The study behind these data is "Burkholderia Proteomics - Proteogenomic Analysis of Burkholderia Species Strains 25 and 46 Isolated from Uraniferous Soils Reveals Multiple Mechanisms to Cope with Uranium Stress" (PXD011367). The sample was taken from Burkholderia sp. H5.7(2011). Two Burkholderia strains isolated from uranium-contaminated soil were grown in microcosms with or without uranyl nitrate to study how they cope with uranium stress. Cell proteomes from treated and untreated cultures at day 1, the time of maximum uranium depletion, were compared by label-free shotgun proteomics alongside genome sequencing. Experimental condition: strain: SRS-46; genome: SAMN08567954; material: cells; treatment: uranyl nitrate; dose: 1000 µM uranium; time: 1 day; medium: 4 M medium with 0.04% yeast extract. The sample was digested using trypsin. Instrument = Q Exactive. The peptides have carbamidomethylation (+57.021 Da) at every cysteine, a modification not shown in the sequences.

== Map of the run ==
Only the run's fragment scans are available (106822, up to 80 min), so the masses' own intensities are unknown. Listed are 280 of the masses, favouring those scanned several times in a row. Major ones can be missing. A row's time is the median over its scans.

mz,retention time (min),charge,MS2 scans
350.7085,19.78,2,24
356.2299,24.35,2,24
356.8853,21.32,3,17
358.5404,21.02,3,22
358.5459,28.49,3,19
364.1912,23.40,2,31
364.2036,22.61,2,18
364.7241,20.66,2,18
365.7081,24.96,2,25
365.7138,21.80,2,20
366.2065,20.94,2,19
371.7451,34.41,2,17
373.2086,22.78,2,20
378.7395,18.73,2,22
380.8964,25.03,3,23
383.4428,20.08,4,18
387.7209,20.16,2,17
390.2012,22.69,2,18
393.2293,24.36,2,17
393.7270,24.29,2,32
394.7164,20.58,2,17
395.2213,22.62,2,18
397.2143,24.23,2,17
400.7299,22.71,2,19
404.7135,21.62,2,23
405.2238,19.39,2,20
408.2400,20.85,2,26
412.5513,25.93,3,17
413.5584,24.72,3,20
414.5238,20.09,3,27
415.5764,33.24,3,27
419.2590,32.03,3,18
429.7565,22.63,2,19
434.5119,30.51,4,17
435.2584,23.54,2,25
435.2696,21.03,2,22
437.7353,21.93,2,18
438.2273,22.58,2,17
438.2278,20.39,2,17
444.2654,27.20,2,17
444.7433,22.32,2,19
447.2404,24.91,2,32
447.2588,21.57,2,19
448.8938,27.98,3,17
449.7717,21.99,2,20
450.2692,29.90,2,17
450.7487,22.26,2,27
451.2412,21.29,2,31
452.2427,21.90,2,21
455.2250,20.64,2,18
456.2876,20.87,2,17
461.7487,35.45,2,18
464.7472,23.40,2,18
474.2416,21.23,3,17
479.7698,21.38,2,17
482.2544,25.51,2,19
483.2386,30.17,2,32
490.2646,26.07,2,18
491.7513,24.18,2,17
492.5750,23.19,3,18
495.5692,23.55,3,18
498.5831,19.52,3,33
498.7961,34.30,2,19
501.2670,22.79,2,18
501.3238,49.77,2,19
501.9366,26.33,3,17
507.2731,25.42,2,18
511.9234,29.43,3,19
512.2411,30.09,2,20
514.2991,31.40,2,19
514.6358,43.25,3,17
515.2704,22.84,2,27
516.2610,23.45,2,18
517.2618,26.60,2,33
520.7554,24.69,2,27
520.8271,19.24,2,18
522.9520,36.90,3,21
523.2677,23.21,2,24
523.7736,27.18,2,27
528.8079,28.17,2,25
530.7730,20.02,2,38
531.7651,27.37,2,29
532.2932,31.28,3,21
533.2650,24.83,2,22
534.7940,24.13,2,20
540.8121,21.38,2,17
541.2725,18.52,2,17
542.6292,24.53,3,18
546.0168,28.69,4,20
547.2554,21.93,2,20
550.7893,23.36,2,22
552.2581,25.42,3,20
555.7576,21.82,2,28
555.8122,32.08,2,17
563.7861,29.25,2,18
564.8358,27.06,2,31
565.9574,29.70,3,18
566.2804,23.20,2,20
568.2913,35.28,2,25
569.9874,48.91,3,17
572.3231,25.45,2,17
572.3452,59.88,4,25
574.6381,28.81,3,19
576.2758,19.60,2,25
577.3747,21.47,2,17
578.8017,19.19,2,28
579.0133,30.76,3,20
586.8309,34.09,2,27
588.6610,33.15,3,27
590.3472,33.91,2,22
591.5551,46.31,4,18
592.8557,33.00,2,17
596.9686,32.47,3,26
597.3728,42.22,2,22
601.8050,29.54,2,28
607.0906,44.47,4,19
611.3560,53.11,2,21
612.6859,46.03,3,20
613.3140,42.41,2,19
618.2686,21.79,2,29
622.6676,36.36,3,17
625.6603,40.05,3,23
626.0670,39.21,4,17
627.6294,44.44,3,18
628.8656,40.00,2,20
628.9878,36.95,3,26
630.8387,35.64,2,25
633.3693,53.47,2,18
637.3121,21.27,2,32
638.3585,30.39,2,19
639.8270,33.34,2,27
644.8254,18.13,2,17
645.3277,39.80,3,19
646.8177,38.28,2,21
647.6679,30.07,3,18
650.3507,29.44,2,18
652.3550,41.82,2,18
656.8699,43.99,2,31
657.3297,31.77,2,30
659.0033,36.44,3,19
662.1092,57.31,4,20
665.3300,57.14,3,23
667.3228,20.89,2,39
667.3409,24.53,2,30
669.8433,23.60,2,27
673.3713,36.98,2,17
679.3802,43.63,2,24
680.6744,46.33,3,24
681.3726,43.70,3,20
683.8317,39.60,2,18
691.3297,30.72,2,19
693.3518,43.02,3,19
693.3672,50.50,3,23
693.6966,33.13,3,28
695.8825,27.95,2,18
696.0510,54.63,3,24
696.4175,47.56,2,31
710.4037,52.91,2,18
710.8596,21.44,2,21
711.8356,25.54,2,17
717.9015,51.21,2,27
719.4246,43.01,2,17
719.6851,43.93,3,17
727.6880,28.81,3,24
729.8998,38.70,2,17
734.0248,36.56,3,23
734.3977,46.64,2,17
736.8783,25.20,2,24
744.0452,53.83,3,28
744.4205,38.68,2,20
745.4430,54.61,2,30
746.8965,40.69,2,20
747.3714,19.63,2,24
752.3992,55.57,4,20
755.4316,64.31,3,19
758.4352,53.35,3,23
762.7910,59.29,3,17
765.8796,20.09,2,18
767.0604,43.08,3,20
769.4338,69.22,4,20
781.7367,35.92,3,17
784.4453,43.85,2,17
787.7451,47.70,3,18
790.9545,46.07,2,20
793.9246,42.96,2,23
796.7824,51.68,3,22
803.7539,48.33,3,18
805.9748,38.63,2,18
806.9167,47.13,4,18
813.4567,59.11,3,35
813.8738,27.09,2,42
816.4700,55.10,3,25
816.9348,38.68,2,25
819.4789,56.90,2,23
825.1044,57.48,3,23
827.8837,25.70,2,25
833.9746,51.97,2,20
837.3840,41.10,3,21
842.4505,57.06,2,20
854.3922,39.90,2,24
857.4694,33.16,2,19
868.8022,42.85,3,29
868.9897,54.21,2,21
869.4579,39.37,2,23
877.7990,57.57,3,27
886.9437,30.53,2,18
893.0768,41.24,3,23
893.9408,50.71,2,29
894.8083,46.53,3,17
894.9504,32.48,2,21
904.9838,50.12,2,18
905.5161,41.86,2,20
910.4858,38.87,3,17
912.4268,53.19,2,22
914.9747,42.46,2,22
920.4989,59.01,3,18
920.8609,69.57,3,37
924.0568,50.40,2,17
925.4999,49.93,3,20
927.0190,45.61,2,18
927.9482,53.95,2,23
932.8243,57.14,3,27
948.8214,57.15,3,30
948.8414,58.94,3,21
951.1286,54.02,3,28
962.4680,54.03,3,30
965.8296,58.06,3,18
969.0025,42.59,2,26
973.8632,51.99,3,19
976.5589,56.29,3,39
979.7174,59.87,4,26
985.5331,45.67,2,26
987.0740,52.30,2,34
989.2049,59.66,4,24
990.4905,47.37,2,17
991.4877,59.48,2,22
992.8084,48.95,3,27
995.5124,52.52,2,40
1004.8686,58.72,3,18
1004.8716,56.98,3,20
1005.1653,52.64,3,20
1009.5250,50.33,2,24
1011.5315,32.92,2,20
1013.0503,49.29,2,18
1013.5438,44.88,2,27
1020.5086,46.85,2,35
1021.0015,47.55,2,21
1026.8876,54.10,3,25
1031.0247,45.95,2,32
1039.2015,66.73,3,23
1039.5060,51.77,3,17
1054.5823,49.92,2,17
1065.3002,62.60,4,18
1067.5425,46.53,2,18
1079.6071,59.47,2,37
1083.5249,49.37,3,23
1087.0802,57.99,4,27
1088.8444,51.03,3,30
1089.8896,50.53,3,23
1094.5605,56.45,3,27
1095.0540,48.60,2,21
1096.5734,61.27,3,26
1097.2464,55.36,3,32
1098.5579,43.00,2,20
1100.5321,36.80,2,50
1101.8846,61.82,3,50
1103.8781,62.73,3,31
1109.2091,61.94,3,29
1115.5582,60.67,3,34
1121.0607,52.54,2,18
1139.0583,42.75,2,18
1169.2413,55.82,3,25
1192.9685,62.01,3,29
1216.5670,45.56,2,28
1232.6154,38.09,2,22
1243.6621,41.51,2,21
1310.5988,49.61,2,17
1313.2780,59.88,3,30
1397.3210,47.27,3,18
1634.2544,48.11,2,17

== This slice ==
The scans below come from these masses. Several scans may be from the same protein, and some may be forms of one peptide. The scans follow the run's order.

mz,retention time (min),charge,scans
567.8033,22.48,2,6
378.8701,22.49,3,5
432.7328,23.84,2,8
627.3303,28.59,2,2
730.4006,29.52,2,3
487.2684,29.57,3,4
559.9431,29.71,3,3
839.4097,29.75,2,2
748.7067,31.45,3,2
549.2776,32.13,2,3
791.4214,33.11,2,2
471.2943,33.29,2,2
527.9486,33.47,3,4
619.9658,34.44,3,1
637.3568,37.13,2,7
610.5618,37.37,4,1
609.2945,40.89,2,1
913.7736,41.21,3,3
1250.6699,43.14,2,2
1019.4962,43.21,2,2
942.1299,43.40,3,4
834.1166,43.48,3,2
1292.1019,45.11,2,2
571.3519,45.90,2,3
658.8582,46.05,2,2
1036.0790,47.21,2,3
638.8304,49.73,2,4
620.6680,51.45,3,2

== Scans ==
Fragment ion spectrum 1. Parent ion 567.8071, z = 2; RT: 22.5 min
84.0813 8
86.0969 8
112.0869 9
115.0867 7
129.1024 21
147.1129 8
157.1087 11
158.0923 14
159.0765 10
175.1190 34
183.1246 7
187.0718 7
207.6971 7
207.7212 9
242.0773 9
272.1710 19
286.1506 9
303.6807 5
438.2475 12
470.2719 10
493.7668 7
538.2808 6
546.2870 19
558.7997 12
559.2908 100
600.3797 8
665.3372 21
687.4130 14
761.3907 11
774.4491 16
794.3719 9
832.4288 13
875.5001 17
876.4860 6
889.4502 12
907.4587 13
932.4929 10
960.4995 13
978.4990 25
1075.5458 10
Best candidate: RAIEYGAAGAR (prob. 99%)
Protein: Argininosuccinate synthase (argG, A0AAQ0JMH3, Burkholderia cepacia)
Annotated peaks:
175.1190 y(1)
665.3372 y(7)
794.3719 y(8)
907.4587 y(9)
978.4990 y(10)
470.2719 b(4)
761.3907 b(7)
832.4288 b(8)
889.4502 b(9)
960.4995 b(10)
157.1087 y(1)-H2O
158.0923 y(1)-NH3
286.1506 y(3)-NH3
932.4929 a(10)
558.7997 prec-H2O²⁺
559.2908 prec-NH3²⁺
86.0969 L/I immonium
112.0869 R-NH3 immonium

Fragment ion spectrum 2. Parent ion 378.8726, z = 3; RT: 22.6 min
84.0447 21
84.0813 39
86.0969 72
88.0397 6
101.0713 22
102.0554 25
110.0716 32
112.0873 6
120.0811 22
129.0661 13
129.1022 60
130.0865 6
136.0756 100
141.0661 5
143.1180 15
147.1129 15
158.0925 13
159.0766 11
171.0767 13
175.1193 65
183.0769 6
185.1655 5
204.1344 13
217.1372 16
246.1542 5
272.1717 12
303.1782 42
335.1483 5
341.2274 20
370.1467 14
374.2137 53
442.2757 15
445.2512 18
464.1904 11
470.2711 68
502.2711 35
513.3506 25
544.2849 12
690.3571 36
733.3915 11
Best candidate: RAIEYGAAGAR (prob. 99%)
Protein: Argininosuccinate synthase (argG, A0AAQ0JMH3, Burkholderia cepacia)
Annotated peaks:
175.1193 y(1)
246.1542 y(2)
303.1782 y(3)
374.2137 y(4)
445.2512 y(5)
502.2711 y(6)
341.2274 b(3)
470.2711 b(4)
690.3571 b(6)
158.0925 y(1)-NH3
442.2757 a(4)
101.0713 internal GA-CO
129.0661 internal GA
84.0447 E-H2O immonium
86.0969 L/I immonium
102.0554 E immonium
112.0873 R-NH3 immonium
136.0756 Y immonium

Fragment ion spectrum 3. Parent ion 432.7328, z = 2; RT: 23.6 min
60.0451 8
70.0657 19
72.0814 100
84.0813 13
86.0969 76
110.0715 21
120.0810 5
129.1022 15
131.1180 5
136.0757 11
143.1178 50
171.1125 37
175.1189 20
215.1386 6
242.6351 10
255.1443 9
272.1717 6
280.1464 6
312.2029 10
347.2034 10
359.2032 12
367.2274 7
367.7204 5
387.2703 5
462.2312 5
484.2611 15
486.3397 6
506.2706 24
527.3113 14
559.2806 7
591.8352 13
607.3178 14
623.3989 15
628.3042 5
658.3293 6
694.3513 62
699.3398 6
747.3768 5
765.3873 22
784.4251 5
Best candidate: VASTFSPR (prob. 99%)
Protein: Argininosuccinate synthase (argG, A0AAQ0JMH3, Burkholderia cepacia)
Annotated peaks:
175.1189 y(1)
272.1717 y(2)
359.2032 y(3)
607.3178 y(5)
694.3513 y(6)
765.3873 y(7)
171.1125 b(2)
255.1443 y(2)-NH3
747.3768 y(7)-H2O
143.1178 a(2)
60.0451 S immonium
70.0657 P immonium
72.0814 V immonium
120.0810 F immonium

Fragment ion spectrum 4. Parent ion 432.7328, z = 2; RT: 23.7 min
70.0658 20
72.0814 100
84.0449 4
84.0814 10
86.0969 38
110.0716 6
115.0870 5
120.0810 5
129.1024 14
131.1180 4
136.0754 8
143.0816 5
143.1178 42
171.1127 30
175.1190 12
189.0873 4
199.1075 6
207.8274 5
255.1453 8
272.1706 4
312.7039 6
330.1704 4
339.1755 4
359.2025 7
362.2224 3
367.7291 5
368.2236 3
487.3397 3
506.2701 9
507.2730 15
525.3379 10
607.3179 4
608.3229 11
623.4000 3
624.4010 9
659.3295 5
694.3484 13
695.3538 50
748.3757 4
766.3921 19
Same precursor as scan 3 and at about the same time. Recurring here: scan 3's b(2), y(1), y(2), y(3), y(5) and y(6).
Best candidate: VASTFSPR (prob. 99%)
Protein: Argininosuccinate synthase (argG, A0AAQ0JMH3, Burkholderia cepacia)
Annotated peaks:
175.1190 y(1)
272.1706 y(2)
359.2025 y(3)
607.3179 y(5)
694.3484 y(6)
171.1127 b(2)
255.1453 y(2)-NH3
143.1178 a(2)
189.0873 internal ST
70.0658 P immonium
72.0814 V immonium
120.0810 F immonium

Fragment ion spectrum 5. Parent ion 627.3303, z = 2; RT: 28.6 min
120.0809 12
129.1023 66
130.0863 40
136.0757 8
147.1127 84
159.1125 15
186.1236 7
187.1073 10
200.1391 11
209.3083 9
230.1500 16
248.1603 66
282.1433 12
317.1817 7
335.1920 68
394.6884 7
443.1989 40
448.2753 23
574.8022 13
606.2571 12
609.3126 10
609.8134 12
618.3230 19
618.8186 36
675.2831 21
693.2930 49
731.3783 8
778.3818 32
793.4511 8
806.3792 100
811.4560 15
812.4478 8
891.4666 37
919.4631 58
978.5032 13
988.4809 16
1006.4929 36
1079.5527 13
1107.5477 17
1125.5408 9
Best candidate: RGNDYSILSTK (prob. 99%)
Protein: Argininosuccinate synthase (argG, A0AAQ0JMH3, Burkholderia cepacia)
Annotated peaks:
147.1127 y(1)
248.1603 y(2)
335.1920 y(3)
448.2753 y(4)
811.4560 y(7)
443.1989 b(4)
606.2571 b(5)
693.2930 b(6)
806.3792 b(7)
919.4631 b(8)
1006.4929 b(9)
1107.5477 b(10)
129.1023 y(1)-H2O
130.0863 y(1)-NH3
230.1500 y(2)-H2O
317.1817 y(3)-H2O
793.4511 y(7)-H2O
675.2831 b(6)-H2O
394.6884 b(7)-H2O²⁺
988.4809 b(9)-H2O
778.3818 a(7)
891.4666 a(8)
978.5032 a(9)
1079.5527 a(10)
618.3230 prec-H2O²⁺
618.8186 prec-NH3²⁺
136.0757 Y immonium

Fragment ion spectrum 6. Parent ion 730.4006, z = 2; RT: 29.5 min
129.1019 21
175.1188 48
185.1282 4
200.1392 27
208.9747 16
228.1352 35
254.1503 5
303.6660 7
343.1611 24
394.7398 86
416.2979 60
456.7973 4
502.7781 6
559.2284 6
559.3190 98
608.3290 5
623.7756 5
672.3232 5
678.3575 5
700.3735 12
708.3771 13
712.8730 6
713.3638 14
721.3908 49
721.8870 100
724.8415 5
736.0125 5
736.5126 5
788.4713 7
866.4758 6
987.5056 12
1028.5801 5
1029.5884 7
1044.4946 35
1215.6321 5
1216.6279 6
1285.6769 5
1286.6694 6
Best candidate: NLDITDTRDKLR (prob. 99%)
Protein: Argininosuccinate synthase (argG, A0AAQ0JMH3, Burkholderia cepacia)
Annotated peaks:
175.1188 y(1)
416.2979 y(3)
788.4713 y(6)
394.7398 y(6)²⁺
502.7781 y(8)²⁺
559.3190 y(9)²⁺
228.1352 b(2)
343.1611 b(3)
672.3232 b(6)
1044.4946 b(9)
1285.6769 b(11)
1215.6321 y(10)-NH3
200.1392 a(2)
721.3908 prec-H2O²⁺
721.8870 prec-NH3²⁺
1216.6279 y(10)-NH3+i
1286.6694 b(11)+i

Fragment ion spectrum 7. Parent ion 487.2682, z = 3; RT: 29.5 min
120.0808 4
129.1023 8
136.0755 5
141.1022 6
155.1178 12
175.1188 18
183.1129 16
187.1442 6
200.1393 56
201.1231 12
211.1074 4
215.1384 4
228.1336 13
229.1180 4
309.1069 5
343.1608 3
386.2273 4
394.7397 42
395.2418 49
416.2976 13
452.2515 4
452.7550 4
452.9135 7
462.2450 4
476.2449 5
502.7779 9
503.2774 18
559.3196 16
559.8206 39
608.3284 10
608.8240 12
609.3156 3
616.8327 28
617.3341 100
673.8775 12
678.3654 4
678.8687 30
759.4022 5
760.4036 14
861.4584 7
Same neutral mass as scan 6, in a different charge state and at about the same time. Recurring here: that scan's b(2), b(3), y(1), y(3), y(6)²⁺, y(8)²⁺ and y(9)²⁺.
Best candidate: NLDITDTRDKLR (prob. 99%)
Protein: Argininosuccinate synthase (argG, A0AAQ0JMH3, Burkholderia cepacia)
Annotated peaks:
175.1188 y(1)
416.2976 y(3)
394.7397 y(6)²⁺
452.2515 y(7)²⁺
502.7779 y(8)²⁺
559.3196 y(9)²⁺
616.8327 y(10)²⁺
228.1336 b(2)
343.1608 b(3)
386.2273 y(6)-NH3²⁺
211.1074 b(2)-NH3
200.1393 a(2)
452.7550 y(7)²⁺+i

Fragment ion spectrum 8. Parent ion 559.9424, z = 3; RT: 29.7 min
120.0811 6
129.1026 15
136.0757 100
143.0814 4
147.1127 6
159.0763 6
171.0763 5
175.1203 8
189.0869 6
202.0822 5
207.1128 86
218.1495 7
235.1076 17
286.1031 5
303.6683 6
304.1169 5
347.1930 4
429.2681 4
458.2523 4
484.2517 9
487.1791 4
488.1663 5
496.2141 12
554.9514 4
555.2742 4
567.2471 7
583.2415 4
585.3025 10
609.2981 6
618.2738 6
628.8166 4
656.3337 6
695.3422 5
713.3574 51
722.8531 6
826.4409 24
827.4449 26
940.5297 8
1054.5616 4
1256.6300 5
Best candidate: AYSTDSNLLGATHEAK (prob. 99%)
Protein: Argininosuccinate synthase (argG, A0AAQ0JMH3, Burkholderia cepacia)
Annotated peaks:
147.1127 y(1)
218.1495 y(2)
347.1930 y(3)
484.2517 y(4)
585.3025 y(5)
656.3337 y(6)
713.3574 y(7)
826.4409 y(8)
235.1076 b(2)
129.1026 y(1)-H2O
695.3422 y(7)-H2O
207.1128 a(2)
171.0763 internal ST-H2O
189.0869 internal ST
202.0822 internal SN
136.0757 Y immonium

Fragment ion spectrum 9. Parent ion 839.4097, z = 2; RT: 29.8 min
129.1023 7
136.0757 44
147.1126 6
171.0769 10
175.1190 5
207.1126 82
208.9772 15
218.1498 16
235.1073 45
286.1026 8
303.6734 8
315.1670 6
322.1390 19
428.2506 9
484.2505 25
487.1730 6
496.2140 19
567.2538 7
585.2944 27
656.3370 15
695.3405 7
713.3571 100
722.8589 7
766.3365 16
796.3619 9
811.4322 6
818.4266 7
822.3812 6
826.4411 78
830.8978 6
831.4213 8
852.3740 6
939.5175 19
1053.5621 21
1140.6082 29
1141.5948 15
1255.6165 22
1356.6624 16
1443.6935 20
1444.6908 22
Same neutral mass as scan 8, in a different charge state and at about the same time. The peaks in common include that scan's b(2), y(1), y(2), y(4), y(5), y(6), y(7) and y(8).
Best candidate: AYSTDSNLLGATHEAK (prob. 99%)
Protein: Argininosuccinate synthase (argG, A0AAQ0JMH3, Burkholderia cepacia)
Annotated peaks:
147.1126 y(1)
218.1498 y(2)
484.2505 y(4)
585.2944 y(5)
656.3370 y(6)
713.3571 y(7)
826.4411 y(8)
939.5175 y(9)
1053.5621 y(10)
1140.6082 y(11)
1255.6165 y(12)
1356.6624 y(13)
1443.6935 y(14)
235.1073 b(2)
322.1390 b(3)
852.3740 b(8)
129.1023 y(1)-H2O
695.3405 y(7)-H2O
207.1126 a(2)
830.8978 prec-NH3²⁺
315.1670 internal SNL
428.2506 internal SNLL
136.0757 Y immonium
1444.6908 y(14)+i

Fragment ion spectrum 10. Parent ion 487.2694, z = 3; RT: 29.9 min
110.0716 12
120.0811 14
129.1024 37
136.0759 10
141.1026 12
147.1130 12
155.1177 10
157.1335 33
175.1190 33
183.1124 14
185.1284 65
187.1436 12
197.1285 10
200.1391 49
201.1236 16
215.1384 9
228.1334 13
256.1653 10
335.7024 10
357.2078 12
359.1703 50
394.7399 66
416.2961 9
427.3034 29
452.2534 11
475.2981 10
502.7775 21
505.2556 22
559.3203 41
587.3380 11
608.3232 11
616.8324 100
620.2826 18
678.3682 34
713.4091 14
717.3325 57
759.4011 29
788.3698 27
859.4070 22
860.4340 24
The same neutral mass as scan 6, at another charge and at about the same time. Recurring here: that scan's b(2), y(1), y(3), y(6)²⁺, y(8)²⁺ and y(9)²⁺.
Best candidate: NLDITDTRDKLR (prob. 99%)
Protein: Argininosuccinate synthase (argG, A0AAQ0JMH3, Burkholderia cepacia)
Annotated peaks:
175.1190 y(1)
416.2961 y(3)
394.7399 y(6)²⁺
452.2534 y(7)²⁺
502.7775 y(8)²⁺
559.3203 y(9)²⁺
616.8324 y(10)²⁺
228.1334 b(2)
335.7024 y(5)-NH3²⁺
608.3232 y(10)-NH3²⁺
200.1391 a(2)

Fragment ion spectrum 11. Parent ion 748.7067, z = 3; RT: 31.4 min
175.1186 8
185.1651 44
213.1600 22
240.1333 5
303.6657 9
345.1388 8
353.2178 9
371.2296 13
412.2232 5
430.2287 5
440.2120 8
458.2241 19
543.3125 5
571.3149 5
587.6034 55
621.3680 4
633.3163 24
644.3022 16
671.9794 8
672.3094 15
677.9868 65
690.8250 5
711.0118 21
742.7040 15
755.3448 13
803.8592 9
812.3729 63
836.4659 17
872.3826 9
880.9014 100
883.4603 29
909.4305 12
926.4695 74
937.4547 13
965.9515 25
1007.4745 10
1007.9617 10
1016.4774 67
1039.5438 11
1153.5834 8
Best candidate: LVTGIHNEDTIEQYRENGR (prob. 99%)
Protein: Argininosuccinate synthase (argG, A0AAQ0JMH3, Burkholderia cepacia)
Annotated peaks:
175.1186 y(1)
633.3163 y(10)²⁺
690.8250 y(11)²⁺
755.3448 y(12)²⁺
812.3729 y(13)²⁺
880.9014 y(14)²⁺
937.4547 y(15)²⁺
965.9515 y(16)²⁺
644.3022 y(16)³⁺
1016.4774 y(17)²⁺
677.9868 y(17)³⁺
711.0118 y(18)³⁺
213.1600 b(2)
371.2296 b(4)
621.3680 b(6)
803.8592 y(13)-NH3²⁺
872.3826 y(14)-NH3²⁺
1007.4745 y(17)-H2O²⁺
1007.9617 y(17)-NH3²⁺
353.2178 b(4)-H2O
185.1651 a(2)
742.7040 prec-H2O³⁺

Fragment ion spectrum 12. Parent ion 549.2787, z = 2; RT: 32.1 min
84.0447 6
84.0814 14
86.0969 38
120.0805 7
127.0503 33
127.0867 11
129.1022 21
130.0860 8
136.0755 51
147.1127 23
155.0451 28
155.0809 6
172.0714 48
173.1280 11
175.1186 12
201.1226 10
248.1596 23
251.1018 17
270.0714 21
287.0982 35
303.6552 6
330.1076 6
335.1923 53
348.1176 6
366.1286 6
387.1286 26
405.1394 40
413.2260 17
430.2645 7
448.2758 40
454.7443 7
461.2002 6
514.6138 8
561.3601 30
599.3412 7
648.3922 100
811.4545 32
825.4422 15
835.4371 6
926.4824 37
Against scan 5, the neutral mass is about 156.10 Da lighter. Recurring here: scan 5's y(1), y(2), y(3), y(4) and y(7). Moved by the same mass: scan 5's b(4) to 287.0982 (b(3) here).
Best candidate: GNDYSILSTK (prob. 99%)
Protein: Argininosuccinate synthase (argG, A0AAQ0JMH3, Burkholderia cepacia)
Annotated peaks:
147.1127 y(1)
248.1596 y(2)
335.1923 y(3)
448.2758 y(4)
561.3601 y(5)
648.3922 y(6)
811.4545 y(7)
926.4824 y(8)
172.0714 b(2)
287.0982 b(3)
129.1022 y(1)-H2O
130.0860 y(1)-NH3
430.2645 y(4)-H2O
454.7443 y(8)-H2O²⁺
155.0451 b(2)-NH3
270.0714 b(3)-NH3
173.1280 internal SI-CO
201.1226 internal SI
251.1018 internal YS
348.1176 internal DYS-H2O
366.1286 internal DYS
84.0814 K-NH3 immonium
86.0969 L/I immonium
136.0755 Y immonium

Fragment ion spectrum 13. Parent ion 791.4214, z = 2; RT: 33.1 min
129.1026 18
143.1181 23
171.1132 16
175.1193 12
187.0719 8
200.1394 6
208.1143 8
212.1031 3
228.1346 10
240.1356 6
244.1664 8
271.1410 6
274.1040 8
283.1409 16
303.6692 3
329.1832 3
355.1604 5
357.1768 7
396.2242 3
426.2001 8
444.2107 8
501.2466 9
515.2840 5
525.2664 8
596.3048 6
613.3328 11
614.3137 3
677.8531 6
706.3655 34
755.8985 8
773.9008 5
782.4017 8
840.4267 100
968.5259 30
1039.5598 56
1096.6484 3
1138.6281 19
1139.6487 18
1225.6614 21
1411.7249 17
Best candidate: AVGESVAKPLEYYR (prob. 99%)
Protein: UDP-glucose 4-epimerase (WJ96_32705, A0AAW3MXX0, Burkholderia ubonensis)
Annotated peaks:
175.1193 y(1)
501.2466 y(3)
840.4267 y(6)
968.5259 y(7)
1039.5598 y(8)
1138.6281 y(9)
1225.6614 y(10)
613.3328 y(10)²⁺
677.8531 y(11)²⁺
1411.7249 y(12)
706.3655 y(12)²⁺
755.8985 y(13)²⁺
171.1132 b(2)
228.1346 b(3)
357.1768 b(4)
444.2107 b(5)
614.3137 b(7)
426.2001 b(5)-H2O
525.2664 b(6)-H2O
596.3048 b(7)-H2O
143.1181 a(2)
200.1394 a(3)
329.1832 a(4)
187.0719 internal GE
274.1040 internal GES

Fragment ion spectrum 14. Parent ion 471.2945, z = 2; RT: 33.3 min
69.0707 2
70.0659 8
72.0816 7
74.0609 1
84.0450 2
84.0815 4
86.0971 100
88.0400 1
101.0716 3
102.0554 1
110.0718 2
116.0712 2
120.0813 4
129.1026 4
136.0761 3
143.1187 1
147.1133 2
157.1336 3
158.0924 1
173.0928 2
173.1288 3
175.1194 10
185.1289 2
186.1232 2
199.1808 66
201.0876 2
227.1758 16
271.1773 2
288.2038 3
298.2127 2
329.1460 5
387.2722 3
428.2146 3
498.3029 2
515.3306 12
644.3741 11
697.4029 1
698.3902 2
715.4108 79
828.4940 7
Best candidate: LIAEQVLR (prob. 99%)
Protein: UDP-glucose 4-epimerase (WJ96_32705, A0AAW3MXX0, Burkholderia ubonensis)
Annotated peaks:
175.1194 y(1)
288.2038 y(2)
387.2722 y(3)
515.3306 y(4)
644.3741 y(5)
715.4108 y(6)
828.4940 y(7)
227.1758 b(2)
298.2127 b(3)
158.0924 y(1)-NH3
271.1773 y(2)-NH3
498.3029 y(4)-NH3
697.4029 y(6)-H2O
698.3902 y(6)-NH3
199.1808 a(2)
157.1336 internal IA-CO
173.0928 internal AE-CO
185.1289 internal IA
201.0876 internal AE
329.1460 internal AEQ
428.2146 internal AEQV
72.0816 V immonium
84.0450 E-H2O immonium
86.0971 L/I immonium
101.0716 Q immonium
102.0554 E immonium

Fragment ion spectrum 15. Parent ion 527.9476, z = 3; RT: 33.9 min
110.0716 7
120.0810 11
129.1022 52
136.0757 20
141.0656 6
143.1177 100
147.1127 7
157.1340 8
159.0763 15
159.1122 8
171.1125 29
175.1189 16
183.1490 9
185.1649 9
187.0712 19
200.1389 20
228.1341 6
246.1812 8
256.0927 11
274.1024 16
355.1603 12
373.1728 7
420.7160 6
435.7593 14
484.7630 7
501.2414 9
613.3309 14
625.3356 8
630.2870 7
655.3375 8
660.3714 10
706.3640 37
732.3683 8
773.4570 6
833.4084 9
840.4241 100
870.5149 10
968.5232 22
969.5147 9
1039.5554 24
Same neutral mass as scan 13, at another charge. Recurring here: scan 13's b(3), y(1), y(3), y(6), y(7), y(8), y(10)²⁺ and y(12)²⁺.
Best candidate: AVGESVAKPLEYYR (prob. 99%)
Protein: UDP-glucose 4-epimerase (WJ96_32705, A0AAW3MXX0, Burkholderia ubonensis)
Annotated peaks:
175.1189 y(1)
501.2414 y(3)
630.2870 y(4)
840.4241 y(6)
420.7160 y(6)²⁺
968.5232 y(7)
484.7630 y(7)²⁺
1039.5554 y(8)
613.3309 y(10)²⁺
706.3640 y(12)²⁺
171.1125 b(2)
228.1341 b(3)
143.1177 a(2)
200.1389 a(3)
159.0763 internal GE-CO
187.0712 internal GE
256.0927 internal GES-H2O
274.1024 internal GES
373.1728 internal VGES
136.0757 Y immonium

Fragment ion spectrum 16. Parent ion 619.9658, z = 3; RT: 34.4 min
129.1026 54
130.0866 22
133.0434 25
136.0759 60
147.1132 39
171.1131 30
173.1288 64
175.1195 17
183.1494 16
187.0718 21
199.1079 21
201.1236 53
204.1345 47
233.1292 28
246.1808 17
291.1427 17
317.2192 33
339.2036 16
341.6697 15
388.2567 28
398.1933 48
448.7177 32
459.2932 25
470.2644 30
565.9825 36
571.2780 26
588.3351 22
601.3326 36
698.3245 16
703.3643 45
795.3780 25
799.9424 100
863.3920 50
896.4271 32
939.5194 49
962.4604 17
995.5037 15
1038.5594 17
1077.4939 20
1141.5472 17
Best candidate: TPAFHQVDVCDEAALGK (prob. 99%)
Protein: UDP-glucose 4-epimerase (WJ96_32705, A0AAW3MXX0, Burkholderia ubonensis)
Annotated peaks:
147.1132 y(1)
204.1345 y(2)
317.2192 y(3)
388.2567 y(4)
459.2932 y(5)
588.3351 y(6)
703.3643 y(7)
863.3920 y(8)
962.4604 y(9)
1077.4939 y(10)
199.1079 b(2)
341.6697 b(6)²⁺
896.4271 b(8)
448.7177 b(8)²⁺
995.5037 b(9)
129.1026 y(1)-H2O
130.0866 y(1)-NH3
171.1131 a(2)
133.0434 C(cam) immonium

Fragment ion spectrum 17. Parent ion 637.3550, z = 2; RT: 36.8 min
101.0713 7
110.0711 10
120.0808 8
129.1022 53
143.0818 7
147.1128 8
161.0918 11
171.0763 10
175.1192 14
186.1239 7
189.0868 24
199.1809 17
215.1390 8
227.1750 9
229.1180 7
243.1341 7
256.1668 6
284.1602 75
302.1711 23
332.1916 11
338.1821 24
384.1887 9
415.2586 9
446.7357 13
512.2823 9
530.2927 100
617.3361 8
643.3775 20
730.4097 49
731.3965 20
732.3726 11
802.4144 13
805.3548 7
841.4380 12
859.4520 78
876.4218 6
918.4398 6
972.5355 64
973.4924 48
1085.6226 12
Best candidate: STILESLPTGQK (prob. 99%)
Protein: Argininosuccinate synthase (argG, A0AAQ0JMH3, Burkholderia cepacia)
Annotated peaks:
147.1128 y(1)
332.1916 y(3)
530.2927 y(5)
643.3775 y(6)
730.4097 y(7)
859.4520 y(8)
972.5355 y(9)
1085.6226 y(10)
189.0868 b(2)
302.1711 b(3)
415.2586 b(4)
129.1022 y(1)-H2O
512.2823 y(5)-H2O
841.4380 y(8)-H2O
171.0763 b(2)-H2O
284.1602 b(3)-H2O
161.0918 a(2)
199.1809 internal IL-CO
215.1390 internal TI
227.1750 internal IL
243.1341 internal LE
384.1887 internal PTGQ
101.0713 Q immonium

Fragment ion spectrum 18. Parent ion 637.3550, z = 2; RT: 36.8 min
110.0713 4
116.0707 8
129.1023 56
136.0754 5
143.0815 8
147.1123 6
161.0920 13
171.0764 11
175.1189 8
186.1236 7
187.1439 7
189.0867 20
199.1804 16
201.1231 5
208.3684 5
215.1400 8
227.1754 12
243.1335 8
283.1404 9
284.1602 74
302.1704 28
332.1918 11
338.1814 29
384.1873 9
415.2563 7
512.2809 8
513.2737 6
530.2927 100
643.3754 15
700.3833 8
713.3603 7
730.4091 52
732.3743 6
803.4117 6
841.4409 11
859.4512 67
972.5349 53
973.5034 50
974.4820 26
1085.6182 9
Same precursor as scan 17 and at about the same time. Recurring here: scan 17's y(1), y(3), y(5), y(6), y(7), y(8), y(9) and y(10).
Best candidate: STILESLPTGQK (prob. 99%)
Protein: Argininosuccinate synthase (argG, A0AAQ0JMH3, Burkholderia cepacia)
Annotated peaks:
147.1123 y(1)
332.1918 y(3)
530.2927 y(5)
643.3754 y(6)
730.4091 y(7)
859.4512 y(8)
972.5349 y(9)
1085.6182 y(10)
189.0867 b(2)
302.1704 b(3)
415.2563 b(4)
129.1023 y(1)-H2O
512.2809 y(5)-H2O
841.4409 y(8)-H2O
171.0764 b(2)-H2O
284.1602 b(3)-H2O
161.0920 a(2)
187.1439 internal TI-CO
199.1804 internal IL-CO
201.1231 internal SL
215.1400 internal TI
227.1754 internal IL
243.1335 internal LE
384.1873 internal PTGQ

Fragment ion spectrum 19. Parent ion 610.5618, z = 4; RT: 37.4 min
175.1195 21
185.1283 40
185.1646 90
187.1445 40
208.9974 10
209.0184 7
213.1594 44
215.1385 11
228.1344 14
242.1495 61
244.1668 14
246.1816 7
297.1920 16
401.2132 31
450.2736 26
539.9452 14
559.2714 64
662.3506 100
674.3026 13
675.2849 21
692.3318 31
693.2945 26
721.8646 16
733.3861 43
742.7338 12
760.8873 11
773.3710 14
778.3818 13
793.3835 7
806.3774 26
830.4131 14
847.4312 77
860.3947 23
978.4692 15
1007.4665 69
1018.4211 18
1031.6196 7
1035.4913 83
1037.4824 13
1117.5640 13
Best candidate: RGNDYSILSTKSPNLTYQPER (prob. 90%)
Protein: Argininosuccinate synthase (argG, A0AAQ0JMH3, Burkholderia cepacia)
Annotated peaks:
175.1195 y(1)
401.2132 y(3)
692.3318 y(5)
793.3835 y(6)
1117.5640 y(9)
760.8873 y(13)²⁺
693.2945 b(6)
806.3774 b(7)
675.2849 b(6)-H2O
778.3818 a(7)
Probably mixed in: IVFSVDPADEK [z=2] - b(2) 213.1594, y(5) 559.2714, y(6) 674.3026, y(7) 773.3710, y(8) 860.3947, y(9) 1007.4665

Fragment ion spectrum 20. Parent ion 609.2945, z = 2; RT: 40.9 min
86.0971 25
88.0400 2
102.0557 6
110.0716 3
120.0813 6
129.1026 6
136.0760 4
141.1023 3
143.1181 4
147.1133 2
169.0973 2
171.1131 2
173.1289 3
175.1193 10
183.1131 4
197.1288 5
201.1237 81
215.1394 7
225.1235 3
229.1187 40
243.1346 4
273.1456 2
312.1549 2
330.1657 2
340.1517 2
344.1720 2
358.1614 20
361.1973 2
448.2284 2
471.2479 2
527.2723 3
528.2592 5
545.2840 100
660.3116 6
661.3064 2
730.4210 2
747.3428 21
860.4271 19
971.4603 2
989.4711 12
Best candidate: DLELSDPSWR (prob. 99%)
Protein: UDP-glucose 4-epimerase (WJ96_32705, A0AAW3MXX0, Burkholderia ubonensis)
Annotated peaks:
175.1193 y(1)
361.1973 y(2)
448.2284 y(3)
545.2840 y(4)
660.3116 y(5)
747.3428 y(6)
860.4271 y(7)
989.4711 y(8)
229.1187 b(2)
358.1614 b(3)
471.2479 b(4)
344.1720 y(2)-NH3
527.2723 y(4)-H2O
528.2592 y(4)-NH3
971.4603 y(8)-H2O
340.1517 b(3)-H2O
88.0400 a(1)
201.1237 a(2)
330.1657 a(3)
215.1394 internal LE-CO
225.1235 internal LE-H2O
243.1346 internal LE
86.0971 L/I immonium
102.0557 E immonium

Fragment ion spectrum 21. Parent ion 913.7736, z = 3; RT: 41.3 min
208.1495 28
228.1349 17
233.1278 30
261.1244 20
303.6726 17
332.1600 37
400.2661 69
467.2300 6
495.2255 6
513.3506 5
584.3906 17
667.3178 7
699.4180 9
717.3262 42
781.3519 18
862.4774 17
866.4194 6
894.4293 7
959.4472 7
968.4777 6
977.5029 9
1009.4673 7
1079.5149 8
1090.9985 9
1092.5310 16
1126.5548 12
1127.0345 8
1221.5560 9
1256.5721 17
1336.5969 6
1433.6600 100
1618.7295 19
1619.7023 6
Best candidate: GAVPYAYTANLGQPDEDDYDAIPKR (prob. 99%)
Protein: Argininosuccinate synthase (argG, A0AAQ0JMH3, Burkholderia cepacia)
Annotated peaks:
400.2661 y(3)
513.3506 y(4)
584.3906 y(5)
699.4180 y(6)
862.4774 y(7)
977.5029 y(8)
1092.5310 y(9)
1221.5560 y(10)
1336.5969 y(11)
1433.6600 y(12)
717.3262 y(12)²⁺
781.3519 y(13)²⁺
1618.7295 y(14)
866.4194 y(15)²⁺
1009.4673 y(18)²⁺
1090.9985 y(19)²⁺
1256.5721 y(22)²⁺
228.1349 b(3)
894.4293 b(9)
233.1278 internal PY-CO
261.1244 internal PY
332.1600 internal PYA
495.2255 internal PYAY

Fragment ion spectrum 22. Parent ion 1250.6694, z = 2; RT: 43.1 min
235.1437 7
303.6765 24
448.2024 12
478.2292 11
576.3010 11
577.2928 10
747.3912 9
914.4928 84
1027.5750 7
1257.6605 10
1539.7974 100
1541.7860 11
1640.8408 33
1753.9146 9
Best candidate: VYSQVGLLTPGEASALPQIKGDEK (prob. 90%)
Protein: Argininosuccinate synthase (argG, A0AAQ0JMH3, Burkholderia cepacia)
Annotated peaks:
448.2024 y(4)
576.3010 y(5)
914.4928 y(8)
1027.5750 y(9)
1539.7974 y(15)
1640.8408 y(16)
1753.9146 y(17)
478.2292 b(4)
577.2928 b(5)
747.3912 b(7)
235.1437 a(2)

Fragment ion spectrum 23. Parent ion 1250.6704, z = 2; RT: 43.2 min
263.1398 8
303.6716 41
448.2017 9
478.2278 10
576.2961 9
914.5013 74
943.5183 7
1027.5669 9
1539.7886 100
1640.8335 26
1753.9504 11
Same precursor as scan 22 and at about the same time. Recurring here: scan 22's b(4), y(4), y(5), y(8), y(9), y(15), y(16) and y(17).
Best candidate: VYSQVGLLTPGEASALPQIKGDEK (prob. 90%)
Protein: Argininosuccinate synthase (argG, A0AAQ0JMH3, Burkholderia cepacia)
Annotated peaks:
448.2017 y(4)
576.2961 y(5)
914.5013 y(8)
1027.5669 y(9)
1539.7886 y(15)
1640.8335 y(16)
1753.9504 y(17)
263.1398 b(2)
478.2278 b(4)
943.5183 b(9)-H2O

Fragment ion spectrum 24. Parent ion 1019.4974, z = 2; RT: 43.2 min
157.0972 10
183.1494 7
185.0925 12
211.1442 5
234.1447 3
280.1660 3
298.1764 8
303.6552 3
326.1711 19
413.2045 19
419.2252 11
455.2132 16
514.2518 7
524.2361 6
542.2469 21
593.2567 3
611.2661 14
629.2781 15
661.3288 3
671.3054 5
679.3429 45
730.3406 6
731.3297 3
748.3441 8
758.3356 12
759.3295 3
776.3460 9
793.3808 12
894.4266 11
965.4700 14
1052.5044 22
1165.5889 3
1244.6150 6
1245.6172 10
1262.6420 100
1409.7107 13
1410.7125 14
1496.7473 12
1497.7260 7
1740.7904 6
Best candidate: SPIDESFPLSATNPYGQSK (prob. 99%)
Protein: UDP-glucose 4-epimerase (WJ96_32705, A0AAW3MXX0, Burkholderia ubonensis)
Annotated peaks:
234.1447 y(2)
419.2252 y(4)
679.3429 y(6)
793.3808 y(7)
894.4266 y(8)
965.4700 y(9)
1052.5044 y(10)
1165.5889 y(11)
1262.6420 y(12)
1409.7107 y(13)
1496.7473 y(14)
185.0925 b(2)
298.1764 b(3)
413.2045 b(4)
542.2469 b(5)
629.2781 b(6)
776.3460 b(7)
661.3288 y(6)-H2O
280.1660 b(3)-H2O
524.2361 b(5)-H2O
611.2661 b(6)-H2O
758.3356 b(7)-H2O
157.0972 a(2)
514.2518 a(5)
183.1494 internal PI-CO
211.1442 internal PI
326.1711 internal PID
455.2132 internal PIDE
1410.7125 y(13)+i

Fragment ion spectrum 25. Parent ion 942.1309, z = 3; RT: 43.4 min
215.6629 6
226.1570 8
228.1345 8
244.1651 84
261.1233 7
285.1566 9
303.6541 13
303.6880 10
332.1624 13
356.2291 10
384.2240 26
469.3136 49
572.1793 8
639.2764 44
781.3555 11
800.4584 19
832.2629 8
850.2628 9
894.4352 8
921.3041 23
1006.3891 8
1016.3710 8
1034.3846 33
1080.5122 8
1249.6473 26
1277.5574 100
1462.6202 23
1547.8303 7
Best candidate: LKGAVPYAYTANLGQPDEDDYDAIPK (prob. 60%)
Protein: Argininosuccinate synthase (argG, A0AAQ0JMH3, Burkholderia cepacia), if the peptide is right
Annotated peaks:
244.1651 y(2)
1277.5574 y(11)
639.2764 y(11)²⁺
1462.6202 y(13)
469.3136 b(5)
800.4584 b(8)
1249.6473 b(12)
1547.8303 b(15)
226.1570 b(5)-H2O²⁺
228.1345 internal NL
261.1233 internal PY
285.1566 internal NLG
356.2291 internal KGAV
572.1793 internal PDEDD

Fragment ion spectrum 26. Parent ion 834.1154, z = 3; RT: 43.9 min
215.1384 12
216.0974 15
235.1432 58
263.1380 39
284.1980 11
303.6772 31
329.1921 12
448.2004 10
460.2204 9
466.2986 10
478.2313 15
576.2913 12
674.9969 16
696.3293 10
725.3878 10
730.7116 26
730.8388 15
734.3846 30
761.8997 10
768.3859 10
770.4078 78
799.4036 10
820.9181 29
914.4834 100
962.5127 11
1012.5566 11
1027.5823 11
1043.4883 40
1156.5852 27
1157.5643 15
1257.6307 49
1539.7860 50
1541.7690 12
The same neutral mass as scan 22, at another charge. Recurring here: scan 22's b(4), y(4), y(5), y(8), y(9) and y(15).
Best candidate: VYSQVGLLTPGEASALPQIKGDEK (prob. 90%)
Protein: Argininosuccinate synthase (argG, A0AAQ0JMH3, Burkholderia cepacia)
Annotated peaks:
448.2004 y(4)
576.2913 y(5)
914.4834 y(8)
1027.5823 y(9)
1539.7860 y(15)
770.4078 y(15)²⁺
820.9181 y(16)²⁺
962.5127 y(19)²⁺
263.1380 b(2)
478.2313 b(4)
761.8997 y(15)-NH3²⁺
460.2204 b(4)-H2O
235.1432 a(2)
215.1384 internal LT
216.0974 internal SQ

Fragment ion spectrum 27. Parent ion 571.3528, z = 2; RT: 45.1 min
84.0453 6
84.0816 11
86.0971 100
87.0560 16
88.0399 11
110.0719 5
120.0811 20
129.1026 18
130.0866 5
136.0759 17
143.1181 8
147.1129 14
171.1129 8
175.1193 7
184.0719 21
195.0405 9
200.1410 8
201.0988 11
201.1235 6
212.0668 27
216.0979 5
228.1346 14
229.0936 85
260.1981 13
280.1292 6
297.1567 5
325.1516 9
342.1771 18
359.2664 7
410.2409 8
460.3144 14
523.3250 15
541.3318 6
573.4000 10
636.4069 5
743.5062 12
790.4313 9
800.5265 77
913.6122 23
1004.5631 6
Best candidate: NNIGGLLTVLK (prob. 99%)
Protein: UDP-glucose 4-epimerase (WJ96_32705, A0AAW3MXX0, Burkholderia ubonensis)
Annotated peaks:
147.1129 y(1)
260.1981 y(2)
359.2664 y(3)
460.3144 y(4)
573.4000 y(5)
743.5062 y(7)
800.5265 y(8)
913.6122 y(9)
229.0936 b(2)
342.1771 b(3)
129.1026 y(1)-H2O
130.0866 y(1)-NH3
212.0668 b(2)-NH3
325.1516 b(3)-NH3
87.0560 a(1)
201.0988 a(2)
143.1181 internal IG-CO
171.1129 internal IG
200.1410 internal NI-CO
201.1235 internal TV
228.1346 internal NI
84.0816 K-NH3 immonium
86.0971 L/I immonium

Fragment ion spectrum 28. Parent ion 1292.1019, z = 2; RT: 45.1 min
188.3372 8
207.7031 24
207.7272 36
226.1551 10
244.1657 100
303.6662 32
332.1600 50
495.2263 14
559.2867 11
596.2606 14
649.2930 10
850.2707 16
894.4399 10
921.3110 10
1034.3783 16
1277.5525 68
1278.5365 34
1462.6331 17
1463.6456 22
Relative to scan 21, the neutral mass is about 156.11 Da lighter. The peaks in common include scan 21's b(9). Shifted by that mass: that scan's y(12) to 1277.5525 (y(11) here), y(14) to 1462.6331 (y(13) here).
Best candidate: GAVPYAYTANLGQPDEDDYDAIPK (prob. 60%)
Protein: Argininosuccinate synthase (argG, A0AAQ0JMH3, Burkholderia cepacia), if the peptide is right
Annotated peaks:
244.1657 y(2)
1277.5525 y(11)
1462.6331 y(13)
559.2867 b(6)
894.4399 b(9)
226.1551 y(2)-H2O
332.1600 internal PYA
495.2263 internal PYAY
1463.6456 y(13)+i

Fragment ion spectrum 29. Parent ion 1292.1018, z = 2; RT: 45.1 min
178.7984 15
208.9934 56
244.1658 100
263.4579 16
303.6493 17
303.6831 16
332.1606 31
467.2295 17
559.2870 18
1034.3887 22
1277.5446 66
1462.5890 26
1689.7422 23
Best candidate: GAVPYAYTANLGQPDEDDYDAIPK (prob. 60%)
Protein: Argininosuccinate synthase (argG, A0AAQ0JMH3, Burkholderia cepacia), if the peptide is right
Annotated peaks:
244.1658 y(2)
1277.5446 y(11)
1689.7422 y(15)
559.2870 b(6)
332.1606 internal PYA

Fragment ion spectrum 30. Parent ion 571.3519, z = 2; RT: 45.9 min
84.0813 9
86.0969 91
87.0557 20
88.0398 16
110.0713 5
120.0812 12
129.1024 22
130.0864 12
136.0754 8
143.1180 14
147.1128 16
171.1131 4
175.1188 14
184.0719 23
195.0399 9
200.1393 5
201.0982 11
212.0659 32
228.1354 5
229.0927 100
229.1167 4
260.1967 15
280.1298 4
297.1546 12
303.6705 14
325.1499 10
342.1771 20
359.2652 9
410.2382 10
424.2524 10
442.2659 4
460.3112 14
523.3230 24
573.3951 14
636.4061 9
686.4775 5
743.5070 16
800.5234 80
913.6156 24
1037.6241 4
Same precursor as scan 27. Shared peaks include scan 27's y(1), y(2), y(3), y(4), y(5), y(7), y(8) and y(9).
Best candidate: NNIGGLLTVLK (prob. 99%)
Protein: UDP-glucose 4-epimerase (WJ96_32705, A0AAW3MXX0, Burkholderia ubonensis)
Annotated peaks:
147.1128 y(1)
260.1967 y(2)
359.2652 y(3)
460.3112 y(4)
573.3951 y(5)
686.4775 y(6)
743.5070 y(7)
800.5234 y(8)
913.6156 y(9)
229.0927 b(2)
342.1771 b(3)
129.1024 y(1)-H2O
130.0864 y(1)-NH3
212.0659 b(2)-NH3
325.1499 b(3)-NH3
87.0557 a(1)
201.0982 a(2)
143.1180 internal IG-CO
171.1131 internal IG
200.1393 internal NI-CO
228.1354 internal NI
84.0813 K-NH3 immonium
86.0969 L/I immonium

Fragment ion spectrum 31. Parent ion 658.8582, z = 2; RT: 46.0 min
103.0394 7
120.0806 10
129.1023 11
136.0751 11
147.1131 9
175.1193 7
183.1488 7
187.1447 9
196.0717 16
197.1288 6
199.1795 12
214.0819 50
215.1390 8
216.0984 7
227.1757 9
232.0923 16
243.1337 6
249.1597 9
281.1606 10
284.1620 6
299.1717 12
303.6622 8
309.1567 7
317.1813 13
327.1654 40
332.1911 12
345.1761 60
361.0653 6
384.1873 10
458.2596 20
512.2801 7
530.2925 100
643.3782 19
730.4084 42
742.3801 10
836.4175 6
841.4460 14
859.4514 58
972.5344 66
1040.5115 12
Against scan 17, the neutral mass is about 43.01 Da heavier. Recurring here: scan 17's y(1), y(3), y(5), y(6), y(7), y(8) and y(9). Shifted by that mass: that scan's b(2) to 232.0923, b(3) to 345.1761, b(4) to 458.2596.
Best candidate: (carb)-STILESLPTGQK (prob. 90%)
Protein: Argininosuccinate synthase (argG, A0AAQ0JMH3, Burkholderia cepacia)
Annotated peaks:
147.1131 y(1)
332.1911 y(3)
530.2925 y(5)
643.3782 y(6)
730.4084 y(7)
859.4514 y(8)
972.5344 y(9)
232.0923 b(2)
345.1761 b(3)
458.2596 b(4)
129.1023 y(1)-H2O
512.2801 y(5)-H2O
841.4460 y(8)-H2O
214.0819 b(2)-H2O
327.1654 b(3)-H2O
317.1813 a(3)
187.1447 internal TI-CO
197.1288 internal TI-H2O
199.1795 internal IL-CO
215.1390 internal TI
227.1757 internal IL
243.1337 internal LE
384.1873 internal PTGQ

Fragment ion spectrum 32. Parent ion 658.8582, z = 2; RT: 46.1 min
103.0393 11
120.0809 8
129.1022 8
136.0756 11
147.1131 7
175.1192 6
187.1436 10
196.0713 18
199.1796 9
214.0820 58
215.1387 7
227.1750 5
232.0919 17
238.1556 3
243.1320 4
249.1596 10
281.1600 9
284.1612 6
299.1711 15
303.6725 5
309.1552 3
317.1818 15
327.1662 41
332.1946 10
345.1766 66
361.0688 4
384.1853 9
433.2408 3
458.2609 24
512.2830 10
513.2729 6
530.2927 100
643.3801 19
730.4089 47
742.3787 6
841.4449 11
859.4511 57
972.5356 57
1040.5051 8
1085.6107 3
The same precursor as scan 31 and at about the same time. Recurring here: that scan's b(4), y(1), y(3), y(5), y(6), y(7), y(8) and y(9).
Best candidate: (carb)-STILESLPTGQK (prob. 90%)
Protein: Argininosuccinate synthase (argG, A0AAQ0JMH3, Burkholderia cepacia)
Annotated peaks:
147.1131 y(1)
332.1946 y(3)
433.2408 y(4)
530.2927 y(5)
643.3801 y(6)
730.4089 y(7)
859.4511 y(8)
972.5356 y(9)
1085.6107 y(10)
232.0919 b(2)
345.1766 b(3)
458.2609 b(4)
129.1022 y(1)-H2O
512.2830 y(5)-H2O
841.4449 y(8)-H2O
214.0820 b(2)-H2O
327.1662 b(3)-H2O
317.1818 a(3)
187.1436 internal TI-CO
199.1796 internal IL-CO
215.1387 internal TI
227.1750 internal IL
243.1320 internal LE
384.1853 internal PTGQ

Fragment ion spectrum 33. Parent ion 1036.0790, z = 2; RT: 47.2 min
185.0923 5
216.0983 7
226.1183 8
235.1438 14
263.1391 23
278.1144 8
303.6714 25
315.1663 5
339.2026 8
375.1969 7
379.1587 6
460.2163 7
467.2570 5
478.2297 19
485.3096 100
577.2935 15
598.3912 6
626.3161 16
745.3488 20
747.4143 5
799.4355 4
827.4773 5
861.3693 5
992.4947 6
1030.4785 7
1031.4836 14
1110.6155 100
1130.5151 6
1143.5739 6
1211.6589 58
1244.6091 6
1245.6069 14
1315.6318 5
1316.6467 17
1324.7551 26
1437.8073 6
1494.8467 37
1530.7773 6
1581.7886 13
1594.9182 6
Compared with scan 22, this peptide measures about 429.18 Da lighter. Shared peaks include that scan's b(4) and b(5). Shifted by that mass: that scan's y(8) to 485.3096 (y(4) here), y(9) to 598.3912 (y(5) here), y(15) to 1110.6155 (y(11) here), y(16) to 1211.6589 (y(12) here), y(17) to 1324.7551 (y(13) here).
Best candidate: VYSQVGLLTPGEASALPQIK (prob. 90%)
Protein: Argininosuccinate synthase (argG, A0AAQ0JMH3, Burkholderia cepacia)
Annotated peaks:
485.3096 y(4)
598.3912 y(5)
1110.6155 y(11)
1211.6589 y(12)
1324.7551 y(13)
1437.8073 y(14)
1494.8467 y(15)
263.1391 b(2)
478.2297 b(4)
577.2935 b(5)
747.4143 b(7)
460.2163 b(4)-H2O
235.1438 a(2)
216.0983 internal SQ
226.1183 internal PQ
315.1663 internal SQV
339.2026 internal LPQ
379.1587 internal YSQ

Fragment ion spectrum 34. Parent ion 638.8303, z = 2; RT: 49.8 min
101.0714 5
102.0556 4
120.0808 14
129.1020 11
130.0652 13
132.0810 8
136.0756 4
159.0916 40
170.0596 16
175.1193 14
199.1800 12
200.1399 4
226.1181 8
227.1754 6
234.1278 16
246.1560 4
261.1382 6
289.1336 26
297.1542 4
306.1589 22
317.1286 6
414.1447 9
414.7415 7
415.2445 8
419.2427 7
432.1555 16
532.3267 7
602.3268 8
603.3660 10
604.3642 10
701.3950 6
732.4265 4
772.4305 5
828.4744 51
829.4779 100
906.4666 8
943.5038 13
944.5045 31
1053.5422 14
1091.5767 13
Best candidate: WFDPQAIMLR (prob. 98%)
Protein: Argininosuccinate synthase (argG, A0AAQ0JMH3, Burkholderia cepacia)
Annotated peaks:
175.1193 y(1)
419.2427 y(3)
532.3267 y(4)
603.3660 y(5)
828.4744 y(7)
414.7415 y(7)²⁺
943.5038 y(8)
306.1589 a(2)
297.1542 internal PQA
101.0714 Q immonium
120.0808 F immonium
159.0916 W immonium

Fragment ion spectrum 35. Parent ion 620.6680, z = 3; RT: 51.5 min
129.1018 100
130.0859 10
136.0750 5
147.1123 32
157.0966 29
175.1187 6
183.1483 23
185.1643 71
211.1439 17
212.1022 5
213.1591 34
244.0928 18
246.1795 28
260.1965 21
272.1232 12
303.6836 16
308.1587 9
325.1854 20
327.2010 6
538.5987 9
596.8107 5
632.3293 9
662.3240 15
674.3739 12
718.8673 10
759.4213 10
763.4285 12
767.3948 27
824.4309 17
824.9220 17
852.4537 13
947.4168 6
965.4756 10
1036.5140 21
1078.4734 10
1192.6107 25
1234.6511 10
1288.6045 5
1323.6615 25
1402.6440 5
Best candidate: IVNPIMGVAFWRDDVK (prob. 99%)
Protein: Argininosuccinate synthase (argG, A0AAQ0JMH3, Burkholderia cepacia)
Annotated peaks:
147.1123 y(1)
246.1795 y(2)
632.3293 y(5)
965.4756 y(7)
1036.5140 y(8)
1192.6107 y(10)
596.8107 y(10)²⁺
1323.6615 y(11)
662.3240 y(11)²⁺
718.8673 y(12)²⁺
767.3948 y(13)²⁺
824.4309 y(14)²⁺
213.1591 b(2)
327.2010 b(3)
129.1018 y(1)-H2O
130.0859 y(1)-NH3
308.1587 y(5)-NH3²⁺
185.1643 a(2)
157.0966 internal GV
183.1483 internal PI-CO
211.1439 internal PI
212.1022 internal NP
325.1854 internal NPI

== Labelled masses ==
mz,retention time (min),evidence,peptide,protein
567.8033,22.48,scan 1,RAIEYGAAGAR,argG
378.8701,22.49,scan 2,RAIEYGAAGAR,argG
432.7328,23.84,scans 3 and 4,VASTFSPR,argG
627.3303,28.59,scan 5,RGNDYSILSTK,argG
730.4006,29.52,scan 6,NLDITDTRDKLR,argG
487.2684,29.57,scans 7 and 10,NLDITDTRDKLR,argG
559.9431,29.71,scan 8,AYSTDSNLLGATHEAK,argG
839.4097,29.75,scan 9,AYSTDSNLLGATHEAK,argG
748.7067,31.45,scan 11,LVTGIHNEDTIEQYRENGR,argG
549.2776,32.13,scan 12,GNDYSILSTK,argG
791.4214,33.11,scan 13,AVGESVAKPLEYYR,UDP-glucose 4-epimerase (A0AAW3MXX0)
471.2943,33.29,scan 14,LIAEQVLR,UDP-glucose 4-epimerase (A0AAW3MXX0)
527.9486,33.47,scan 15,AVGESVAKPLEYYR,UDP-glucose 4-epimerase (A0AAW3MXX0)
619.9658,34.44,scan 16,TPAFHQVDVCDEAALGK,UDP-glucose 4-epimerase (A0AAW3MXX0)
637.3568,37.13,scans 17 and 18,STILESLPTGQK,argG
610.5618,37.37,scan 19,RGNDYSILSTKSPNLTYQPER,argG
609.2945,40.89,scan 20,DLELSDPSWR,UDP-glucose 4-epimerase (A0AAW3MXX0)
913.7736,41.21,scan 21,GAVPYAYTANLGQPDEDDYDAIPKR,argG
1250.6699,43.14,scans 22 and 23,VYSQVGLLTPGEASALPQIKGDEK,argG
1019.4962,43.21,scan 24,SPIDESFPLSATNPYGQSK,UDP-glucose 4-epimerase (A0AAW3MXX0)
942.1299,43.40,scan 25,LKGAVPYAYTANLGQPDEDDYDAIPK (uncertain),"argG, if the peptide is right"
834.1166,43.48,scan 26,VYSQVGLLTPGEASALPQIKGDEK,argG
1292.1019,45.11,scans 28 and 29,GAVPYAYTANLGQPDEDDYDAIPK (uncertain),"argG, if the peptide is right"
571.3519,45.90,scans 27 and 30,NNIGGLLTVLK,UDP-glucose 4-epimerase (A0AAW3MXX0)
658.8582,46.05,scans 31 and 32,(carb)-STILESLPTGQK,argG
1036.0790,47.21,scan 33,VYSQVGLLTPGEASALPQIK,argG
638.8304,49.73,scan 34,WFDPQAIMLR,argG
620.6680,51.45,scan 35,IVNPIMGVAFWRDDVK,argG

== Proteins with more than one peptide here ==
- Scans 1, 2, 3, 4, 5, 6, 7, 8, 9, 10, 11, 12, 17, 18, 19, 21, 22, 23, 26, 31, 32, 33, 34 and 35: 14 peptides of Argininosuccinate synthase (argG, A0AAQ0JMH3, Burkholderia cepacia). These scans cover residues 2-13, 35-69, 190-205, 216-231, 307-325, 336-345, 366-386, 392-399 and 409-444 of its 444 residues. Scans 25, 28 and 29 may belong here too.
- Scans 13, 14, 15, 16, 20, 24, 27 and 30: 6 peptides of UDP-glucose 4-epimerase (WJ96_32705, A0AAW3MXX0, Burkholderia ubonensis). These scans cover residues 55-71, 89-113 and 138-174 of its 340 residues.